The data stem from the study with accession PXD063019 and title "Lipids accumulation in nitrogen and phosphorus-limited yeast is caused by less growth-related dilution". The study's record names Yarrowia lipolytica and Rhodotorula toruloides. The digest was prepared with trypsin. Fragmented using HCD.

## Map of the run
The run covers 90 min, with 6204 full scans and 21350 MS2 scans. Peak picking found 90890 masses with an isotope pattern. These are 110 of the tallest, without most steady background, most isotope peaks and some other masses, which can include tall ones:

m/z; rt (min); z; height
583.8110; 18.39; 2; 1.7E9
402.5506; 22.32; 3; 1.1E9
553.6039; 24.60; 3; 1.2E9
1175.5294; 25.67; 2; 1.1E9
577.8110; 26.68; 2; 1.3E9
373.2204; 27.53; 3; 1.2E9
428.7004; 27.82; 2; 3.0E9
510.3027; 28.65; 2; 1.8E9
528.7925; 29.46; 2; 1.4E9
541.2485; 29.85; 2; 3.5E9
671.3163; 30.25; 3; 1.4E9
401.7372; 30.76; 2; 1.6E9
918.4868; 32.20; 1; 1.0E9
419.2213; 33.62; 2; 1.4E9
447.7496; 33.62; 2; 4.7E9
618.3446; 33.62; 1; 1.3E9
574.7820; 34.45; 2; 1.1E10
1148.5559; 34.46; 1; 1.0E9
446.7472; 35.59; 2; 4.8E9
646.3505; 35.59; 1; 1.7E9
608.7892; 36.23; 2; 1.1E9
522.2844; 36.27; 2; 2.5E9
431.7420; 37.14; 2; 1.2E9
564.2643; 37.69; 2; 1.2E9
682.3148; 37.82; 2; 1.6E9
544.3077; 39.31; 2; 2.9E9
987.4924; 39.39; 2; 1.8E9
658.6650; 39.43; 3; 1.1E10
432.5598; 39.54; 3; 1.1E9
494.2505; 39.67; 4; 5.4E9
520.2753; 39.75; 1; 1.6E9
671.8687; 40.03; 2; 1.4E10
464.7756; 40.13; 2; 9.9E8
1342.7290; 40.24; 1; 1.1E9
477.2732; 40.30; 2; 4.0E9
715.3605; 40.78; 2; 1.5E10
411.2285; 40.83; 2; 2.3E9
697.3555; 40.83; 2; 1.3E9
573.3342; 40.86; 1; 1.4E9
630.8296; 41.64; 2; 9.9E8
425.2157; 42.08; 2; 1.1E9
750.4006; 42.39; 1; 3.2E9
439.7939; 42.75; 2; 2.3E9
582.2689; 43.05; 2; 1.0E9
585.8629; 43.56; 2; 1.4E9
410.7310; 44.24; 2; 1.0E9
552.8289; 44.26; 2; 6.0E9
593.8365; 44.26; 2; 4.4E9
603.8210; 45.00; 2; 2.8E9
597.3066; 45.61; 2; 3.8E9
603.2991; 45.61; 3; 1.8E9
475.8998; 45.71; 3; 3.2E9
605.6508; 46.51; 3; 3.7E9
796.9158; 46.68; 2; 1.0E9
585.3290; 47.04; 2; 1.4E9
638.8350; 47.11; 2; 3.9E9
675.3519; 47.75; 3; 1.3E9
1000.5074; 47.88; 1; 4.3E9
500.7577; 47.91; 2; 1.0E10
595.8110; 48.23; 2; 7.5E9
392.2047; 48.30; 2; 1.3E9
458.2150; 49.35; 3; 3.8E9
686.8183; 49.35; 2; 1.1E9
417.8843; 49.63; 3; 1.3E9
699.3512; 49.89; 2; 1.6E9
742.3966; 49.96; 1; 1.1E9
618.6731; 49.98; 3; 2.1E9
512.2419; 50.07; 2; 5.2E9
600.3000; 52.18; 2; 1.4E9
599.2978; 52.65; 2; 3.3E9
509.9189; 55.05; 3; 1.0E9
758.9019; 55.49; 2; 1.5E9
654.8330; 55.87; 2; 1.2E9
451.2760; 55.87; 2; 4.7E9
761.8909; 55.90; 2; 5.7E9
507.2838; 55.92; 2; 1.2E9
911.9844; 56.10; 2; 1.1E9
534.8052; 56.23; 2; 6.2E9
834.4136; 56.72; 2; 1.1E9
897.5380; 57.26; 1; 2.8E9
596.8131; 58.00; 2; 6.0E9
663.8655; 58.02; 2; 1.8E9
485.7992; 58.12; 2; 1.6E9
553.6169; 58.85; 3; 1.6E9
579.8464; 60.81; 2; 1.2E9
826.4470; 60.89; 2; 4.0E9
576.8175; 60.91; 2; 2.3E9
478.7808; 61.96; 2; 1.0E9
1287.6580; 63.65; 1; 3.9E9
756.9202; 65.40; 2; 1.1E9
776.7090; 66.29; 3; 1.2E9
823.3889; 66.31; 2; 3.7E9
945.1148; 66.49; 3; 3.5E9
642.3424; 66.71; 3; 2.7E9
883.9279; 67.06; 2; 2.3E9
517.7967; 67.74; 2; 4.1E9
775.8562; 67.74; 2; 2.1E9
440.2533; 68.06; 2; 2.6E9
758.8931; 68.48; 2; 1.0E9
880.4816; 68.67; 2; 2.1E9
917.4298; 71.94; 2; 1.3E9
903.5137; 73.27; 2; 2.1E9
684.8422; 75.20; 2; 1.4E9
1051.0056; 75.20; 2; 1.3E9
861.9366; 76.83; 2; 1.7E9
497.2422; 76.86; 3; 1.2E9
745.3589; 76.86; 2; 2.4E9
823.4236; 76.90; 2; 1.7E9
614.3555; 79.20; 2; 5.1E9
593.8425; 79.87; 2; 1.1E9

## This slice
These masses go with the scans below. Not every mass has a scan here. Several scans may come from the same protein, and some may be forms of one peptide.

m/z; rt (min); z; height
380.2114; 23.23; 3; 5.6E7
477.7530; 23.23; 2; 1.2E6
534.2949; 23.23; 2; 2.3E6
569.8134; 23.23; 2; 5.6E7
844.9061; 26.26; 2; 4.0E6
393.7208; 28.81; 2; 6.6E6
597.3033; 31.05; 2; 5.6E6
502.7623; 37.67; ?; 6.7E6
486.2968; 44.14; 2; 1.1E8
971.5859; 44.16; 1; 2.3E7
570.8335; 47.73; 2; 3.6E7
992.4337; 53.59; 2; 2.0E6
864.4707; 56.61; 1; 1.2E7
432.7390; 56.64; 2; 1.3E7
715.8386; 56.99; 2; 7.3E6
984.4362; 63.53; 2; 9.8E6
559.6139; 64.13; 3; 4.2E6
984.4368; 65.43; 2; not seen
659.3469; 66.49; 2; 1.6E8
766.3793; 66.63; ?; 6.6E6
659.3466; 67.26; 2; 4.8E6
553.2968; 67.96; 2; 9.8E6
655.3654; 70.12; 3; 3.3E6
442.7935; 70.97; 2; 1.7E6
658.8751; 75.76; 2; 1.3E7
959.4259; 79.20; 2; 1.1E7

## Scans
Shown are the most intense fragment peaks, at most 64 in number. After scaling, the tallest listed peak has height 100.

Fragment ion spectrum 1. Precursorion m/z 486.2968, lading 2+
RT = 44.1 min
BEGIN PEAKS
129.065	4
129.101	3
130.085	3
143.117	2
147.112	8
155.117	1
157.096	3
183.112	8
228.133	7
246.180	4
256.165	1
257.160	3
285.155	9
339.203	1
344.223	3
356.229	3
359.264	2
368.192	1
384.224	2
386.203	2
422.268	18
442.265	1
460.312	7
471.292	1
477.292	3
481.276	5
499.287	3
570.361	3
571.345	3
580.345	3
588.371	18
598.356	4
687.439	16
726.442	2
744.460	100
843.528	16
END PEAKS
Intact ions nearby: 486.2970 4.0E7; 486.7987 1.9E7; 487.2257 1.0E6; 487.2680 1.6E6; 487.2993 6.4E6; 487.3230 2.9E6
Proposed peptide: GAVGVQTLVK
How sure: 99%
Identified fragments:
b2 129.065
y1-H2O 129.101
y1-NH3 130.085
y1 147.112
internal-VG 157.096
b3 228.133
y2 246.180
internal-VGV 256.165
a4 257.160
b4 285.155
y6²⁺ 344.223
a5 356.229
y3 359.264
b5 384.224
internal-GVQT 386.203
y8²⁺ 422.268
internal-VQTL 442.265
y4 460.312
precursor-H2O²⁺ 477.292
y5-H2O 570.361
y5-NH3 571.345
y5 588.371
y6 687.439
y7-H2O 726.442
y7 744.460
y8 843.528

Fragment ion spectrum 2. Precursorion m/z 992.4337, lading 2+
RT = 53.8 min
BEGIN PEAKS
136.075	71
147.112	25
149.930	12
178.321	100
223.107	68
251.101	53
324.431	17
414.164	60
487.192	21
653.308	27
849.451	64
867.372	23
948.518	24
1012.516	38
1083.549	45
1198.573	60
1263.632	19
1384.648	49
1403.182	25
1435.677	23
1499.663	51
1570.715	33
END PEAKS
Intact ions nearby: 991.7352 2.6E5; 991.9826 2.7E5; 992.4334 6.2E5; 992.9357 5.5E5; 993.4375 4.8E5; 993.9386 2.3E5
Proposed peptide: SYYADGEDAYSM[+15.9949]QLNLK
How sure: 99%
Identified fragments:
imm. Y 136.075
y1 147.112
a2 223.107
b2 251.101
b3 414.164
y7 849.451
y15²⁺ 867.372
y8-CH4SO 948.518
y8 1012.516
y9 1083.549
y10 1198.573
y12 1384.648
y13 1499.663
y14 1570.715

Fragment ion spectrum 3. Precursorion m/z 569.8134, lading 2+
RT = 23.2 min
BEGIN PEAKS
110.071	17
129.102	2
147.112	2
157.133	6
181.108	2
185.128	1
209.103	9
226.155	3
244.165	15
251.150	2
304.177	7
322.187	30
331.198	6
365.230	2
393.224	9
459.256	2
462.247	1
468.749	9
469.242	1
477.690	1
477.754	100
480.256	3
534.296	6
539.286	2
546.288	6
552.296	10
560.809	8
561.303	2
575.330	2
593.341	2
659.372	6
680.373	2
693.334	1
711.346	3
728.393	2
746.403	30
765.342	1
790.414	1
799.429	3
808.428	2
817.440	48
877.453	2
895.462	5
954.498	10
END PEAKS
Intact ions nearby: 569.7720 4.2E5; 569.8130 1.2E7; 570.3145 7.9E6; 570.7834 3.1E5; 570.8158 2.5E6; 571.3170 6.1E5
Proposed peptide: ALHASLSQSPK
How sure: 99%
Identified fragments:
imm. H 110.071
y1-H2O 129.102
y1 147.112
a2 157.133
internal-HA-CO 181.108
b2 185.128
internal-HA 209.103
y2-H2O 226.155
y2 244.165
internal-LH 251.150
b3-H2O 304.177
b3 322.187
y3 331.198
a4 365.230
b4 393.224
y4 459.256
b5-H2O 462.247
y9-H2O²⁺ 468.749
y9-NH3²⁺ 469.242
y9²⁺ 477.754
b5 480.256
y10²⁺ 534.296
y5 546.288
precursor-H2O²⁺ 560.809
precursor-NH3²⁺ 561.303
b6-H2O 575.330
b6 593.341
y6 659.372
b7 680.373
y7-H2O 728.393
y7 746.403
b8-H2O 790.414
y8-H2O 799.429
b8 808.428
y8 817.440
b9-H2O 877.453
b9 895.462
y9 954.498

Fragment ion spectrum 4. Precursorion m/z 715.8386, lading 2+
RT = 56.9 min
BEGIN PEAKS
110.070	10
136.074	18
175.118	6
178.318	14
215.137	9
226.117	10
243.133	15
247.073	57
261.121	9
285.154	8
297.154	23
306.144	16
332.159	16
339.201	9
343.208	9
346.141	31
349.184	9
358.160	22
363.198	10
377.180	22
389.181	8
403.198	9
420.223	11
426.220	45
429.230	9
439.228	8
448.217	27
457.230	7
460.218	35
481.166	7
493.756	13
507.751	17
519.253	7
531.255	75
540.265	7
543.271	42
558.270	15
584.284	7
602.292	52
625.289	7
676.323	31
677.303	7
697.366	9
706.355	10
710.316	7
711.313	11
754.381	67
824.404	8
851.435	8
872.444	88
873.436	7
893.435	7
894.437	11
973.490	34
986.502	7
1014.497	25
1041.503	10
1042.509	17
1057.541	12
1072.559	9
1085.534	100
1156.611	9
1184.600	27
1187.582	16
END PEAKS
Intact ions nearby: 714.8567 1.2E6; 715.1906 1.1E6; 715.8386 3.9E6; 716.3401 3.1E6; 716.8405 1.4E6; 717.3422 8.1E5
Proposed peptide: unknown

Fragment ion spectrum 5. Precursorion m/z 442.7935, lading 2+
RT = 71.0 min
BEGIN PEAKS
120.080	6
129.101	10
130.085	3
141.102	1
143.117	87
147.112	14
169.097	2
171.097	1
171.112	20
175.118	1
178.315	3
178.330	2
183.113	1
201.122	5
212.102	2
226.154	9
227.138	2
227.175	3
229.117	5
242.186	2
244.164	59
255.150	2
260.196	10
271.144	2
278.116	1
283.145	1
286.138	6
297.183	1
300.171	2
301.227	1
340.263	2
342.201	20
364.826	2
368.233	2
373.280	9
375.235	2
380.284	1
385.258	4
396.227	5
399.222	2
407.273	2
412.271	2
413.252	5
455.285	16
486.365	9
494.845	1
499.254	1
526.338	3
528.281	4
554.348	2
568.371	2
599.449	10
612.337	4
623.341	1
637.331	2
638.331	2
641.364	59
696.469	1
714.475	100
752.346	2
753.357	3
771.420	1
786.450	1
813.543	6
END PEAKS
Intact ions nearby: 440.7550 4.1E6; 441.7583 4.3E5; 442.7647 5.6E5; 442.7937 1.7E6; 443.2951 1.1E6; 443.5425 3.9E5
Proposed peptide: IGEVILIK
How sure: 65%
Identified fragments:
y1-H2O 129.101
y1-NH3 130.085
a2 143.117
y1 147.112
b2 171.112
internal-EV-CO 201.122
internal-IL 227.175
internal-EV 229.117
y2-H2O 242.186
y2 260.196
internal-GEV 286.138
internal-EVI 342.201
y3 373.280
b4 399.222
internal-EVIL 455.285
y4 486.365
y6-H2O 696.469
y6 714.475

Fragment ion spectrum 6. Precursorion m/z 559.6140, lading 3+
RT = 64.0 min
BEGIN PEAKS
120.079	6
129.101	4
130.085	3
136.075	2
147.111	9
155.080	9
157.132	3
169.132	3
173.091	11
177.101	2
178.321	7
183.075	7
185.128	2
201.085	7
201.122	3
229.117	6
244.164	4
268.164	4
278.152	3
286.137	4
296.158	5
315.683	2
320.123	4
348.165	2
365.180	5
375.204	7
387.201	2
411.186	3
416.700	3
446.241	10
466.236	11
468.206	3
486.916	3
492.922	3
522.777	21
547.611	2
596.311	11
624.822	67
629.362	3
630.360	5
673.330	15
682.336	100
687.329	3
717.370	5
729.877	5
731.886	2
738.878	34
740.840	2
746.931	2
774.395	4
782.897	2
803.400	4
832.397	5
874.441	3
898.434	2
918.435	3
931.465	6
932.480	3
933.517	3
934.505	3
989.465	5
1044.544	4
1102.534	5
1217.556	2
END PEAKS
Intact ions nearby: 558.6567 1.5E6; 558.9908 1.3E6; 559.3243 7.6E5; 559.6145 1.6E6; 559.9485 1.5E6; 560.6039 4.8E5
Proposed peptide: EALDGFLVDRDAPMK
How sure: 99%
Identified fragments:
imm. F 120.079
y1-H2O 129.101
y1-NH3 130.085
y1 147.111
internal-AL-CO 157.132
a2 173.091
b2-H2O 183.075
internal-AL 185.128
b2 201.085
internal-LD-CO 201.122
internal-LD 229.117
y2 278.152
internal-LDG 286.137
b3-H2O 296.158
internal-DGF 320.123
y3 375.204
b4-H2O 411.186
y7²⁺ 416.700
y4 446.241
y8²⁺ 466.236
b5-H2O 468.206
y13³⁺ 492.922
y9²⁺ 522.777
y10²⁺ 596.311
y11²⁺ 624.822
y12-H2O²⁺ 673.330
y12²⁺ 682.336
y6 717.370
y13-H2O²⁺ 729.877
y13²⁺ 738.878
y14²⁺ 774.395
y7 832.397
y8 931.465
y9 1044.544

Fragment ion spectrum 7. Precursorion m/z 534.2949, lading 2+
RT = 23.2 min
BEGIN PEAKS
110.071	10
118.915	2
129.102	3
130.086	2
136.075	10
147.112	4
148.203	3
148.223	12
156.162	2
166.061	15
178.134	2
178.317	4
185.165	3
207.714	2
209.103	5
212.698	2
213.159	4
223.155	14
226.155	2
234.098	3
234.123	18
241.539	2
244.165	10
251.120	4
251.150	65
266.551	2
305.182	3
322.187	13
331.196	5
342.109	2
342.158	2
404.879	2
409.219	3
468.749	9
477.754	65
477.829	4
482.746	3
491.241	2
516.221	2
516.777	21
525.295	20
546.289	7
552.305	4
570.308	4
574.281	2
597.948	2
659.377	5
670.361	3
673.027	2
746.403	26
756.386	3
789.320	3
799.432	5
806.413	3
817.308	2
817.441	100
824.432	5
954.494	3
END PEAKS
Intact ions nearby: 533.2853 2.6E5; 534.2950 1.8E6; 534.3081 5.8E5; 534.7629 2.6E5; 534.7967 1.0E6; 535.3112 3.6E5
Compared with scan 3, this peptide measures about 71.04 Da lighter. The two peak together, so the shorter may have broken off the longer in the ion source. Recurring here: that scan's y2, y3, y5, y6, y7, y8, y9 and y9²⁺. Shifted by that mass: that scan's b3 to 251.150 (b2 here), b4 to 322.187 (b3 here), b5 to 409.219 (b4 here), b9 to 824.432 (b8 here).
Proposed peptide: LHASLSQSPK
How sure: 99%
Identified fragments:
imm. H 110.071
y1-H2O 129.102
y1-NH3 130.086
y1 147.112
internal-HA 209.103
a2 223.155
y2-H2O 226.155
y2 244.165
b2 251.150
b3 322.187
y3 331.196
b4 409.219
y9-H2O²⁺ 468.749
y9²⁺ 477.754
precursor-H2O²⁺ 525.295
y5 546.289
y6 659.377
y7 746.403
y8-H2O 799.432
b8-H2O 806.413
y8 817.441
b8 824.432
y9 954.494

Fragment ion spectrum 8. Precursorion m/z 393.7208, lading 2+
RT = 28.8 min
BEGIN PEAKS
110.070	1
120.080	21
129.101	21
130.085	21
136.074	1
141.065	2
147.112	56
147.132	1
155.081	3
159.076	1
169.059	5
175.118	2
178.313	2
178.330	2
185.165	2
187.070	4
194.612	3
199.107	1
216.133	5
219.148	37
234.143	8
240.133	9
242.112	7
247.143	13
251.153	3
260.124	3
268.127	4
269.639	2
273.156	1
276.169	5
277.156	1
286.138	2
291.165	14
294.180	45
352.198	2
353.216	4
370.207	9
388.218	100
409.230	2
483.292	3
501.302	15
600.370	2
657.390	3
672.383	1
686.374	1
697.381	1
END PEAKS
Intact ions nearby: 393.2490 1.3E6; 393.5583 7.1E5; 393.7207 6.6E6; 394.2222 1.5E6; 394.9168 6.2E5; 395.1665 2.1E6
Proposed peptide: EGVLPGSK
How sure: 99%
Identified fragments:
y1-H2O 129.101
y1-NH3 130.085
y1 147.112
internal-PG 155.081
a2 159.076
b2-H2O 169.059
b2 187.070
y4²⁺ 194.612
y2-H2O 216.133
y2 234.143
internal-PGS 242.112
y5²⁺ 251.153
b3-H2O 268.127
y3-H2O 273.156
b3 286.138
y3 291.165
y4-H2O 370.207
y4 388.218
y5-H2O 483.292
y5 501.302
y6 600.370
y7 657.390

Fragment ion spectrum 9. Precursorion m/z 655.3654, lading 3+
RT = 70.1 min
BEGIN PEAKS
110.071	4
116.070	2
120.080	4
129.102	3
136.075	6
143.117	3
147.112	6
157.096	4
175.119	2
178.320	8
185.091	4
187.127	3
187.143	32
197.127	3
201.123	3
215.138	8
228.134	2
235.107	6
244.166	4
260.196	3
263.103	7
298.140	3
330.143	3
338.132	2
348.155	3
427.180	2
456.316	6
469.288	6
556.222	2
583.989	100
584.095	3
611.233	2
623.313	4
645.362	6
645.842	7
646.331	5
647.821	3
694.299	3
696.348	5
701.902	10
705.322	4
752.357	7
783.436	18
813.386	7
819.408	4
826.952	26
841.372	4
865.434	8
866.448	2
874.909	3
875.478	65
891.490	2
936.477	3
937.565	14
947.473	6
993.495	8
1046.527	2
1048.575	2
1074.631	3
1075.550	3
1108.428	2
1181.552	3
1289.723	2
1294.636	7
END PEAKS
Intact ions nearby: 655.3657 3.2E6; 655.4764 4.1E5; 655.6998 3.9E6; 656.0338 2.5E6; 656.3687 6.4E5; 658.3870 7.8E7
Proposed peptide: TLPSYLSQHPEAALPVLK
How sure: 99%
Identified fragments:
imm. H 110.071
y1-H2O 129.102
imm. Y 136.075
y1 147.112
internal-PS-CO 157.096
internal-PS 185.091
a2 187.143
b2-H2O 197.127
internal-LS 201.123
b2 215.138
y2 260.196
internal-PEA 298.140
internal-PSY-H2O 330.143
internal-PSY 348.155
y4 456.316
y9²⁺ 469.288
y16³⁺ 583.989
y12²⁺ 645.362
y13²⁺ 701.902
y14²⁺ 783.436
y15²⁺ 826.952
y16²⁺ 875.478
y9 937.565
y10 1074.631
y12 1289.723

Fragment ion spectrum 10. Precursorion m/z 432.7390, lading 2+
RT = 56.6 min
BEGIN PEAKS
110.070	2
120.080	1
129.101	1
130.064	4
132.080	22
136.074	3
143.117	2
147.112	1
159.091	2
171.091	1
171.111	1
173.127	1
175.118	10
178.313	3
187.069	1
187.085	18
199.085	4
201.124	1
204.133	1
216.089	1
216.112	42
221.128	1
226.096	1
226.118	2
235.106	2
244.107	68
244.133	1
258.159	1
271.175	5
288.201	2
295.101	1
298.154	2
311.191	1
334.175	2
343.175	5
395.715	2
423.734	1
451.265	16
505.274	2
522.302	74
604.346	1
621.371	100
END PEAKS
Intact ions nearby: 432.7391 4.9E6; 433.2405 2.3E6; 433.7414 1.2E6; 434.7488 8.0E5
Proposed peptide: GWVAYLR
How sure: 99%
Identified fragments:
imm. Y 136.074
internal-VA-CO 143.117
imm. W 159.091
internal-VA 171.111
y1 175.118
a2 216.112
b2-H2O 226.096
internal-AY 235.106
b2 244.107
y2-NH3 271.175
y2 288.201
y5²⁺ 311.191
internal-VAY 334.175
b3 343.175
y6-NH3²⁺ 395.715
precursor-H2O²⁺ 423.734
y3 451.265
y4-NH3 505.274
y4 522.302
y5-NH3 604.346
y5 621.371

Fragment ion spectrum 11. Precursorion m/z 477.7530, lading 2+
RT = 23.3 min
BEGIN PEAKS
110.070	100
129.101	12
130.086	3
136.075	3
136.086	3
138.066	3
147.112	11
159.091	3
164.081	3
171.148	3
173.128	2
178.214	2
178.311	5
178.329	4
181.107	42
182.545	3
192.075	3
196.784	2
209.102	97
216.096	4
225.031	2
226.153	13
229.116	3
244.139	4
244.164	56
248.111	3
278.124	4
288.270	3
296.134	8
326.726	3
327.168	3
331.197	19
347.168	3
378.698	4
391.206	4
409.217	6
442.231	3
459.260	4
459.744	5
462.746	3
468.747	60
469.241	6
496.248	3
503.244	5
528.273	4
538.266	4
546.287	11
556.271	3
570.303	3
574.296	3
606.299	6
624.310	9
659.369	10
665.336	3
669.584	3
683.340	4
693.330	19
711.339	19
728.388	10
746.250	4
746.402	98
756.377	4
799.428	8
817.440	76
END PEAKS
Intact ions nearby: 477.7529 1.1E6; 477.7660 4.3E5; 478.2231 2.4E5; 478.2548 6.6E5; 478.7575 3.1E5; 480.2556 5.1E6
Compared with scan 7, this peptide measures about 113.08 Da lighter. The two peak together, so the shorter may have broken off the longer in the ion source. Recurring here: scan 7's y1, y2, y3, y5, y6, y7 and y8. Moved by the same mass: that scan's b3 to 209.102 (b2 here), b4 to 296.134 (b3 here), b8 to 711.339 (b7 here).
Proposed peptide: HASLSQSPK
How sure: 99%
Identified fragments:
imm. H 110.070
y1-H2O 129.101
y1-NH3 130.086
y1 147.112
a2 181.107
b2 209.102
internal-SQ 216.096
y2-H2O 226.153
y2 244.164
b3-H2O 278.124
b3 296.134
y3 331.197
b7-H2O²⁺ 347.168
b4-H2O 391.206
b4 409.217
y4-NH3 442.231
y4 459.260
precursor-H2O²⁺ 468.747
precursor-NH3²⁺ 469.241
b5 496.248
y5-H2O 528.273
y5 546.287
b6-H2O 606.299
b6 624.310
y6 659.369
a7 683.340
b7-H2O 693.330
b7 711.339
y7-H2O 728.388
y7 746.402
y8-H2O 799.428
y8 817.440

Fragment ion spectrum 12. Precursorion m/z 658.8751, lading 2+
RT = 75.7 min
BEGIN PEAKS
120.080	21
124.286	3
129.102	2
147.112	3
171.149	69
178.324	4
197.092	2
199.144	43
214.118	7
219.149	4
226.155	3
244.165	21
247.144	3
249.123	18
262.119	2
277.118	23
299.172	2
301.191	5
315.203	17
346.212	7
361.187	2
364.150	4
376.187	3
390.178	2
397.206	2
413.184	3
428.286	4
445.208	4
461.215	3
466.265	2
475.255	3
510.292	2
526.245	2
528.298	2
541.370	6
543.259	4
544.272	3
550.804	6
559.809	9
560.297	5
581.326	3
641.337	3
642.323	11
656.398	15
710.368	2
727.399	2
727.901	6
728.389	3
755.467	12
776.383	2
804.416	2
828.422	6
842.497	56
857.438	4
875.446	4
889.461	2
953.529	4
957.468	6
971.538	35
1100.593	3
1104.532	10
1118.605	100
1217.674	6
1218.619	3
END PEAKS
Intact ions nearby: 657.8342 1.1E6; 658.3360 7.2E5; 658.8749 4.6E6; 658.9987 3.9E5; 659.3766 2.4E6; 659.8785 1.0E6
Proposed peptide: VVFESVDLLAPK
How sure: 99%
Identified fragments:
imm. F 120.080
y1-H2O 129.102
y1 147.112
a2 171.149
b2 199.144
internal-VF-CO 219.149
y2-H2O 226.155
y2 244.165
internal-VF 247.144
internal-FE-CO 249.123
internal-FE 277.118
y3 315.203
b3 346.212
internal-FES 364.150
internal-VFE 376.187
y4 428.286
b4 475.255
y5 541.370
b5-H2O 544.272
y10-H2O²⁺ 550.804
y10²⁺ 559.809
y6 656.398
y7 755.467
b7 776.383
y8 842.497
b8 889.461
y9-H2O 953.529
y9 971.538
y10-H2O 1100.593
y10 1118.605
y11 1217.674

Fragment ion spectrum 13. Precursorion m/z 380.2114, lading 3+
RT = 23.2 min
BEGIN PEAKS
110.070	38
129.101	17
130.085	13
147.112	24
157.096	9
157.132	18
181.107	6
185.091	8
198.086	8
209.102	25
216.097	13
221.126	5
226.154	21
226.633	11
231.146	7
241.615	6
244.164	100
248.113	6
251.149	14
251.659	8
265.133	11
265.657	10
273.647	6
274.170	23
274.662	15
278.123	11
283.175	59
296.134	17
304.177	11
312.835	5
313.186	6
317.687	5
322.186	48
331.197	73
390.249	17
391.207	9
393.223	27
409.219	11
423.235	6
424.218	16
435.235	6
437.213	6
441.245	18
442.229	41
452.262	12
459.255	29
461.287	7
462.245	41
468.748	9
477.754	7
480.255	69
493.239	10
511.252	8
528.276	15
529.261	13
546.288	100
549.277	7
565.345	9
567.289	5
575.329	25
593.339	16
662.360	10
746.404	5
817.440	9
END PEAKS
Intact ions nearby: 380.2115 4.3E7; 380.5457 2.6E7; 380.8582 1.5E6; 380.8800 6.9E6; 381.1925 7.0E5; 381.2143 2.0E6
The same neutral mass as scan 3, in a different charge state and at about the same time. The peaks in common include scan 3's y1, y2, y3, y4, y5, y7, y8 and y9²⁺.
Proposed peptide: ALHASLSQSPK
How sure: 99%
Identified fragments:
imm. H 110.070
y1-H2O 129.101
y1-NH3 130.085
y1 147.112
y3-H2O²⁺ 157.096
a2 157.132
internal-HA-CO 181.107
internal-SP 185.091
internal-SQ-H2O 198.086
internal-HA 209.102
internal-SQ 216.097
y4-H2O²⁺ 221.126
y2-H2O 226.154
y2 244.164
internal-LH 251.149
y5-NH3²⁺ 265.133
y5²⁺ 273.647
internal-HAS-H2O 278.123
internal-HAS 296.134
b3-H2O 304.177
y3-H2O 313.186
b3 322.186
y3 331.197
b4 393.223
internal-LHAS 409.219
y4-H2O 441.245
y4-NH3 442.229
a5 452.262
y4 459.255
b5-H2O 462.245
y9-H2O²⁺ 468.748
y9²⁺ 477.754
b5 480.255
y5-H2O 528.276
y5-NH3 529.261
y5 546.288
a6 565.345
b6-H2O 575.329
b6 593.339
b7-H2O 662.360
y7 746.404
y8 817.440

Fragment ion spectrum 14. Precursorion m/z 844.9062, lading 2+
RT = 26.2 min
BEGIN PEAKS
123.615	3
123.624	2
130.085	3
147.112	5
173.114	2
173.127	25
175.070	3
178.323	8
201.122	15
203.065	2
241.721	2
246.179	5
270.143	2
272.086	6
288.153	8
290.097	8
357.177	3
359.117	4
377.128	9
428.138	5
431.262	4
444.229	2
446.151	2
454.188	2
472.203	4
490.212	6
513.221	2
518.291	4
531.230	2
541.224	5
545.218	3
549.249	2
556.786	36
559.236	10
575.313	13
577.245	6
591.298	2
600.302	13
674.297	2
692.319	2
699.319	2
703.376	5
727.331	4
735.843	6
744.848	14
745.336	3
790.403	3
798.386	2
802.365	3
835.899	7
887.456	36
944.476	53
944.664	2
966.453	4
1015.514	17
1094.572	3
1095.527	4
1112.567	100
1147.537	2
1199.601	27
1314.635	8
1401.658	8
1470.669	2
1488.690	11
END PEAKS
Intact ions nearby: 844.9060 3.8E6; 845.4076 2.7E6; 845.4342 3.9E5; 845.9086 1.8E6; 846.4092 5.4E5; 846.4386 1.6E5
Proposed peptide: SISSDSPAGPSQGSNAVK
How sure: 99%
Identified fragments:
y1-NH3 130.085
y1 147.112
a2 173.127
internal-SS 175.070
b2 201.122
internal-SD 203.065
y2 246.179
b3-H2O 270.143
internal-SSD-H2O 272.086
b3 288.153
internal-SSD 290.097
b4-H2O 357.177
internal-SSDS 377.128
y4 431.262
y9²⁺ 444.229
b5-H2O 472.203
b5 490.212
y5 518.291
a6 549.249
y12²⁺ 556.786
b6-H2O 559.236
y6 575.313
b6 577.245
y13-H2O²⁺ 591.298
y13²⁺ 600.302
b7 674.297
y15-H2O²⁺ 692.319
y7 703.376
b8-H2O 727.331
y16-H2O²⁺ 735.843
y16²⁺ 744.848
b8 745.336
y8 790.403
b9 802.365
precursor-H2O²⁺ 835.899
y9 887.456
y10 944.476
y11 1015.514
y12 1112.567
y13 1199.601
y14 1314.635
y15 1401.658
y16-H2O 1470.669
y16 1488.690

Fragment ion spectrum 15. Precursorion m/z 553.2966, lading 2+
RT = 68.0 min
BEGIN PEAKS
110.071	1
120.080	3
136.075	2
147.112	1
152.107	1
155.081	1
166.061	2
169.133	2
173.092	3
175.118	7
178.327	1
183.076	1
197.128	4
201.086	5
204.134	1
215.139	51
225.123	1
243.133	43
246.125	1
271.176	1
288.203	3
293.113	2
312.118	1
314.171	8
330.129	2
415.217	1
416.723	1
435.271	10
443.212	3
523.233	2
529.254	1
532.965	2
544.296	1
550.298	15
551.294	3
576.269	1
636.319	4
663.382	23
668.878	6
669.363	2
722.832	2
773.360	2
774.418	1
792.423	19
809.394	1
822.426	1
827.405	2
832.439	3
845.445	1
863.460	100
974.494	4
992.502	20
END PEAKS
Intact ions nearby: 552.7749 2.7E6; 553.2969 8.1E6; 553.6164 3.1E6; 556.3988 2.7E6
Proposed peptide: LEAELDFIR
How sure: 99%
Identified fragments:
imm. F 120.080
internal-EA-CO 173.092
y1 175.118
internal-EA-H2O 183.076
internal-EA 201.086
a2 215.139
b2-H2O 225.123
b2 243.133
y2-NH3 271.176
y2 288.203
internal-EAE-H2O 312.118
b3 314.171
internal-EAE 330.129
a4 415.217
y3 435.271
b4 443.212
precursor-H2O²⁺ 544.296
y4 550.298
y5 663.382
y6-H2O 774.418
y6 792.423
y7-H2O 845.445
y7 863.460
y8-H2O 974.494
y8 992.502

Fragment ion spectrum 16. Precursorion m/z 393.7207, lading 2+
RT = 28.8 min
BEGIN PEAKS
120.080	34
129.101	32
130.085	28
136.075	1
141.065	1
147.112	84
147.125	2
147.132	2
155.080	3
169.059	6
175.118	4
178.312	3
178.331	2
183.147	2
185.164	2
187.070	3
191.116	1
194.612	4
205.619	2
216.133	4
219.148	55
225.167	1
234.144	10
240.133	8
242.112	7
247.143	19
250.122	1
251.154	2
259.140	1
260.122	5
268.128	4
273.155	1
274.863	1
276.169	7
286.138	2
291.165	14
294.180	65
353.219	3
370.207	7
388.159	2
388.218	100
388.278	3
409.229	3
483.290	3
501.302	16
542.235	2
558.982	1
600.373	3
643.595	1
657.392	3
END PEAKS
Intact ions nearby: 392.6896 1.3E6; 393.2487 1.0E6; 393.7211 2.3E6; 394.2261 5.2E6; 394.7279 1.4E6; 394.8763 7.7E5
The same precursor as scan 8 and at about the same time. Recurring here: scan 8's y2, y3, y4, y4²⁺, y5, y5²⁺, y6 and y7.
Proposed peptide: EGVLPGSK
How sure: 99%
Identified fragments:
y1-H2O 129.101
y1-NH3 130.085
y1 147.112
internal-PG 155.080
b2-H2O 169.059
b2 187.070
y4²⁺ 194.612
y2-H2O 216.133
y2 234.144
internal-PGS 242.112
y5²⁺ 251.154
b3-H2O 268.128
y3-H2O 273.155
b3 286.138
y3 291.165
y4-H2O 370.207
y4 388.218
y5-H2O 483.290
y5 501.302
y6 600.373
y7 657.392

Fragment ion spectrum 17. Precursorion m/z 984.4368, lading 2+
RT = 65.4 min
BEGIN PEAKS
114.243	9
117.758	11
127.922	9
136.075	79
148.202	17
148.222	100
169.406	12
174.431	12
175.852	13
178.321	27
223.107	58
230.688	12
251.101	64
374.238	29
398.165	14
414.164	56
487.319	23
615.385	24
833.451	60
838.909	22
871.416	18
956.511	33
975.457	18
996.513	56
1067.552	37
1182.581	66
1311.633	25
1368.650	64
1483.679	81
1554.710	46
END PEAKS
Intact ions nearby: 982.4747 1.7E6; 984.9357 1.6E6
Against scan 2, this peptide measures about 15.99 Da lighter. Recurring here: scan 2's b2 and b3. Shifted by that mass: that scan's y7 to 833.451, y8 to 996.513, y9 to 1067.552, y10 to 1182.581, y12 to 1368.650.
Proposed peptide: SYYADGEDAYSMQLNLK
How sure: 99%
Identified fragments:
imm. Y 136.075
a2 223.107
b2 251.101
y3 374.238
b3 414.164
y4 487.319
y5 615.385
y7 833.451
y8 996.513
y9 1067.552
y10 1182.581
y11 1311.633
y12 1368.650
y13 1483.679
y14 1554.710

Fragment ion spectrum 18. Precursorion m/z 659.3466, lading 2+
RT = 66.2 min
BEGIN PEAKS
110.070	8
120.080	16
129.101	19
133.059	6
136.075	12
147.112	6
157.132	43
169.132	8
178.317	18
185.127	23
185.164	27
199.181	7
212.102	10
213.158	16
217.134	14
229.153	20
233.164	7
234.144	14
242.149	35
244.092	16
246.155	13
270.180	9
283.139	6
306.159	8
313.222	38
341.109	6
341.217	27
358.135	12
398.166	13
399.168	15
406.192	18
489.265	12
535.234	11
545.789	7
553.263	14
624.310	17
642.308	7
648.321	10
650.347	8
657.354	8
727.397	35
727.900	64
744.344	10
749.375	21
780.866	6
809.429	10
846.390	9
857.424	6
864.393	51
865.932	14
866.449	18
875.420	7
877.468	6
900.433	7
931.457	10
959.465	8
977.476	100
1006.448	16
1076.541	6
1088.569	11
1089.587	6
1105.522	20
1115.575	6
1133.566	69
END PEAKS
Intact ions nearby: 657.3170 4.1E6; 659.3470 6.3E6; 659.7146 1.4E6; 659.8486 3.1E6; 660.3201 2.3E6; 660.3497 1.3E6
Proposed peptide: ALGVLDTLEGDSK
How sure: 99%
Identified fragments:
y1-H2O 129.101
y1 147.112
a2 157.132
b2 185.127
internal-VL-CO 185.164
internal-VL 213.158
y2 234.144
b3 242.149
internal-LGV 270.180
a4 313.222
b4 341.217
y4 406.192
y5 535.234
y6 648.321
precursor-H2O²⁺ 650.347
y8 864.393
y9-H2O 959.465
y9 977.476
y10 1076.541
y11 1133.566

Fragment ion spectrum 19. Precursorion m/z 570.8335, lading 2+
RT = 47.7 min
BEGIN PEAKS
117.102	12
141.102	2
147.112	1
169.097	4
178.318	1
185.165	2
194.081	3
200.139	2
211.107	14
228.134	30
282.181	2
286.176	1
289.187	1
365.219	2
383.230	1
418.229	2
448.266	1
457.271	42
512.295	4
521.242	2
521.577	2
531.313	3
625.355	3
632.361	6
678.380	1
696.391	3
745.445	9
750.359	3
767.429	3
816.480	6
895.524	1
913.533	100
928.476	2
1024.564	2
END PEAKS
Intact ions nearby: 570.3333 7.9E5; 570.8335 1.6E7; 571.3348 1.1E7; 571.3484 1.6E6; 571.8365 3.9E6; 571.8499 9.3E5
Proposed peptide: VQPALTLEAAK
How sure: 99%
Identified fragments:
internal-PA-CO 141.102
y1 147.112
internal-PA 169.097
a2 200.139
b2-NH3 211.107
b2 228.134
internal-PAL 282.181
internal-ALT 286.176
y3 289.187
internal-PALT 383.230
y4 418.229
y9-H2O²⁺ 448.266
y9²⁺ 457.271
y10-H2O²⁺ 512.295
y5 531.313
internal-PALTLE 625.355
y6 632.361
y7 745.445
y8 816.480
y9-H2O 895.524
y9 913.533
y10-NH3 1024.564

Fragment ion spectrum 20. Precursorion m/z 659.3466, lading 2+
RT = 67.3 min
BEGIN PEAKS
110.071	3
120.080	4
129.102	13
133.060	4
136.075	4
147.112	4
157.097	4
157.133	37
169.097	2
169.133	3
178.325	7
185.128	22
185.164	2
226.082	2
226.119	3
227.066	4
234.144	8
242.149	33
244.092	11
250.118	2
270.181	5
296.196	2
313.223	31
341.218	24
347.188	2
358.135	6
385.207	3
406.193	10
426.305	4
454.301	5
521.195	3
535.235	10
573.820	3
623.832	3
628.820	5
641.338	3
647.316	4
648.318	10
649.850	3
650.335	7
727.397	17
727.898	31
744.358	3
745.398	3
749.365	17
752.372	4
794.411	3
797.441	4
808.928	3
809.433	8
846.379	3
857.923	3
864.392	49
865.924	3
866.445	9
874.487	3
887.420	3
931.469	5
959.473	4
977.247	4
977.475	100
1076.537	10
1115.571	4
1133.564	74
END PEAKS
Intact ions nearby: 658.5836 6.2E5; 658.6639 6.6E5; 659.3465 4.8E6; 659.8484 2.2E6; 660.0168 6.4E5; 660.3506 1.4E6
The same precursor as scan 18. Shared peaks include scan 18's y2, y4, y5, y6, y8, y9, y10 and y11.
Proposed peptide: ALGVLDTLEGDSK
How sure: 99%
Identified fragments:
y1-H2O 129.102
y1 147.112
internal-GV 157.097
a2 157.133
b2 185.128
y2 234.144
b3 242.149
internal-LGV 270.181
a4 313.223
b4 341.218
internal-GVLD 385.207
y4 406.193
a5 426.305
b5 454.301
y5 535.235
y12²⁺ 623.832
y6 648.318
precursor-H2O²⁺ 650.335
y7 749.365
y8-H2O 846.379
y8 864.392
y9-H2O 959.473
y9 977.475
y10 1076.537
y11 1133.564

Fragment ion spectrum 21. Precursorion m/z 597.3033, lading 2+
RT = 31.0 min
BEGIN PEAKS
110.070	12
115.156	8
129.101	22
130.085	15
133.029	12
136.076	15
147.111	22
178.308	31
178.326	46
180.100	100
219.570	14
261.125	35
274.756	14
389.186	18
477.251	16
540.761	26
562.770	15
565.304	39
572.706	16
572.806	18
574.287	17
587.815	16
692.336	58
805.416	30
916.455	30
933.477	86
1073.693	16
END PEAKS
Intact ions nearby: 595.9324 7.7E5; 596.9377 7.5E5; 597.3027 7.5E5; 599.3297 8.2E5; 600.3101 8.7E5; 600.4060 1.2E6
Proposed peptide: LM[+15.9949]QLSQQAMK
How sure: 99%
Identified fragments:
y1-H2O 129.101
y1-NH3 130.085
y1 147.111
b2 261.125
b3 389.186
y4 477.251
y9²⁺ 540.761
precursor-CH4SO²⁺ 565.304
y6 692.336
y7 805.416
b8 916.455
y8 933.477

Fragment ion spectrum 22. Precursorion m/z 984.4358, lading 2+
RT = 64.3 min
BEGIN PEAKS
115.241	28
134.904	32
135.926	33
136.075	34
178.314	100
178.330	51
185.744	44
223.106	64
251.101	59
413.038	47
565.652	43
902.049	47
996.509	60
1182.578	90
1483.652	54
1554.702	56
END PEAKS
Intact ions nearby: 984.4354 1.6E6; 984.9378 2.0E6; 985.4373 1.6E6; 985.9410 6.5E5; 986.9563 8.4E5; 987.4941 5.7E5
Same precursor as scan 17. Shared peaks include that scan's b2, y8, y10, y13 and y14.
Proposed peptide: SYYADGEDAYSMQLNLK
How sure: 90%
Identified fragments:
imm. Y 136.075
a2 223.106
b2 251.101
y8 996.509
y10 1182.578
y13 1483.652
y14 1554.702

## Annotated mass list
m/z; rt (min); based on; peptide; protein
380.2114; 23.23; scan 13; ALHASLSQSPK; BY PROTMAP: gi|472587693|gb|EMS25189.1| DNA polymerase phi subunit [Rhodosporidium toruloides NP11] gi|647398750|emb|CDR42965.1| RHTO0S07e05952g1_1 [Rhodosporidium toruloides] (A0A0K3CL55)
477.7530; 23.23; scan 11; HASLSQSPK; BY PROTMAP: gi|472587693|gb|EMS25189.1| DNA polymerase phi subunit [Rhodosporidium toruloides NP11] gi|647398750|emb|CDR42965.1| RHTO0S07e05952g1_1 [Rhodosporidium toruloides] (A0A0K3CL55)
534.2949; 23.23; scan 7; LHASLSQSPK; BY PROTMAP: gi|472587693|gb|EMS25189.1| DNA polymerase phi subunit [Rhodosporidium toruloides NP11] gi|647398750|emb|CDR42965.1| RHTO0S07e05952g1_1 [Rhodosporidium toruloides] (A0A0K3CL55)
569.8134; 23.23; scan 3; ALHASLSQSPK; BY PROTMAP: gi|472587693|gb|EMS25189.1| DNA polymerase phi subunit [Rhodosporidium toruloides NP11] gi|647398750|emb|CDR42965.1| RHTO0S07e05952g1_1 [Rhodosporidium toruloides] (A0A0K3CL55)
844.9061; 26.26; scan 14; SISSDSPAGPSQGSNAVK; BY PROTMAP: gi|472587693|gb|EMS25189.1| DNA polymerase phi subunit [Rhodosporidium toruloides NP11] gi|647398750|emb|CDR42965.1| RHTO0S07e05952g1_1 [Rhodosporidium toruloides] (A0A0K3CL55)
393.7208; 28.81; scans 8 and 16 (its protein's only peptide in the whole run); EGVLPGSK; non-specific serine/threonine protein kinase (A0A0K3CLW8) (rests on one peptide)
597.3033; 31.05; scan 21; LM[+15.9949]QLSQQAMK; Acyl-CoA N-acyltransferase (A0A2T0AA75)
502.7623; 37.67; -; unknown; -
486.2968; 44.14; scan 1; GAVGVQTLVK; BY PROTMAP: gi|472587693|gb|EMS25189.1| DNA polymerase phi subunit [Rhodosporidium toruloides NP11] gi|647398750|emb|CDR42965.1| RHTO0S07e05952g1_1 [Rhodosporidium toruloides] (A0A0K3CL55)
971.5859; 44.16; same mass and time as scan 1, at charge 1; GAVGVQTLVK; BY PROTMAP: gi|472587693|gb|EMS25189.1| DNA polymerase phi subunit [Rhodosporidium toruloides NP11] gi|647398750|emb|CDR42965.1| RHTO0S07e05952g1_1 [Rhodosporidium toruloides] (A0A0K3CL55)
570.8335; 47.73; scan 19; VQPALTLEAAK; BY PROTMAP: gi|472587693|gb|EMS25189.1| DNA polymerase phi subunit [Rhodosporidium toruloides NP11] gi|647398750|emb|CDR42965.1| RHTO0S07e05952g1_1 [Rhodosporidium toruloides] (A0A0K3CL55)
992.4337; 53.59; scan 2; SYYADGEDAYSM[+15.9949]QLNLK; Acyl-CoA N-acyltransferase (A0A2T0AA75)
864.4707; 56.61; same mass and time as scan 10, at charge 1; GWVAYLR; BY PROTMAP: gi|472587693|gb|EMS25189.1| DNA polymerase phi subunit [Rhodosporidium toruloides NP11] gi|647398750|emb|CDR42965.1| RHTO0S07e05952g1_1 [Rhodosporidium toruloides] (A0A0K3CL55)
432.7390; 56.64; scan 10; GWVAYLR; BY PROTMAP: gi|472587693|gb|EMS25189.1| DNA polymerase phi subunit [Rhodosporidium toruloides NP11] gi|647398750|emb|CDR42965.1| RHTO0S07e05952g1_1 [Rhodosporidium toruloides] (A0A0K3CL55)
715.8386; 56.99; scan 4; unknown; -
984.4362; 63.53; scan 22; SYYADGEDAYSMQLNLK; Acyl-CoA N-acyltransferase (A0A2T0AA75)
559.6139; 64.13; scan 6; EALDGFLVDRDAPMK; a variant or close relative of Pentatricopeptide repeat protein (A0A511KDH9)
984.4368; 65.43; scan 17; SYYADGEDAYSMQLNLK; Acyl-CoA N-acyltransferase (A0A2T0AA75)
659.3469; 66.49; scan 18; ALGVLDTLEGDSK; BY PROTMAP: gi|472587693|gb|EMS25189.1| DNA polymerase phi subunit [Rhodosporidium toruloides NP11] gi|647398750|emb|CDR42965.1| RHTO0S07e05952g1_1 [Rhodosporidium toruloides] (A0A0K3CL55)
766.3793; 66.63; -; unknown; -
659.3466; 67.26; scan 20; ALGVLDTLEGDSK; BY PROTMAP: gi|472587693|gb|EMS25189.1| DNA polymerase phi subunit [Rhodosporidium toruloides NP11] gi|647398750|emb|CDR42965.1| RHTO0S07e05952g1_1 [Rhodosporidium toruloides] (A0A0K3CL55)
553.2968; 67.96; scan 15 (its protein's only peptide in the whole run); LEAELDFIR; Zn(2)-C6 transcription factor (A0A511K9Y9) (rests on one peptide)
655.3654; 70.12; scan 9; TLPSYLSQHPEAALPVLK; BY PROTMAP: gi|472587693|gb|EMS25189.1| DNA polymerase phi subunit [Rhodosporidium toruloides NP11] gi|647398750|emb|CDR42965.1| RHTO0S07e05952g1_1 [Rhodosporidium toruloides] (A0A0K3CL55)
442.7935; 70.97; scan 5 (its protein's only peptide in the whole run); IGEVILIK (uncertain); Small ribosomal subunit protein uS8m (A0A1D8NKV1), if the peptide is right (rests on one peptide)
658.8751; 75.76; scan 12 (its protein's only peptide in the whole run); VVFESVDLLAPK; BY PROTMAP: gi|472588021|gb|EMS25517.1| NAD dependent oxidoreductase [Rhodosporidium toruloides NP11] gi|647401475|emb|CDR47738.1| RHTO0S15e01354g1_1 [Rhodosporidium toruloides] (A0A0K3CHW3) (rests on one peptide)
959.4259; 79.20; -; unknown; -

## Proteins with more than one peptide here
- Scans 1, 3, 7, 9, 10, 11, 13, 14, 18, 19 and 20: 9 peptides of BY PROTMAP: gi|472587693|gb|EMS25189.1| DNA polymerase phi subunit [Rhodosporidium toruloides NP11] gi|647398750|emb|CDR42965.1| RHTO0S07e05952g1_1 [Rhodosporidium toruloides] (FGENESH: predicted gene_7.177, A0A0K3CL55). These scans cover residues 267-284, 413-430, 464-470, 589-601, 623-633, 1021-1031 and 1166-1175 of its 1271 residues.
- Scans 2, 17, 21 and 22: 2 peptides of Acyl-CoA N-acyltransferase (AAT19DRAFT_13921, A0A2T0AA75). These scans cover residues 90-99 and 136-152 of its 152 residues.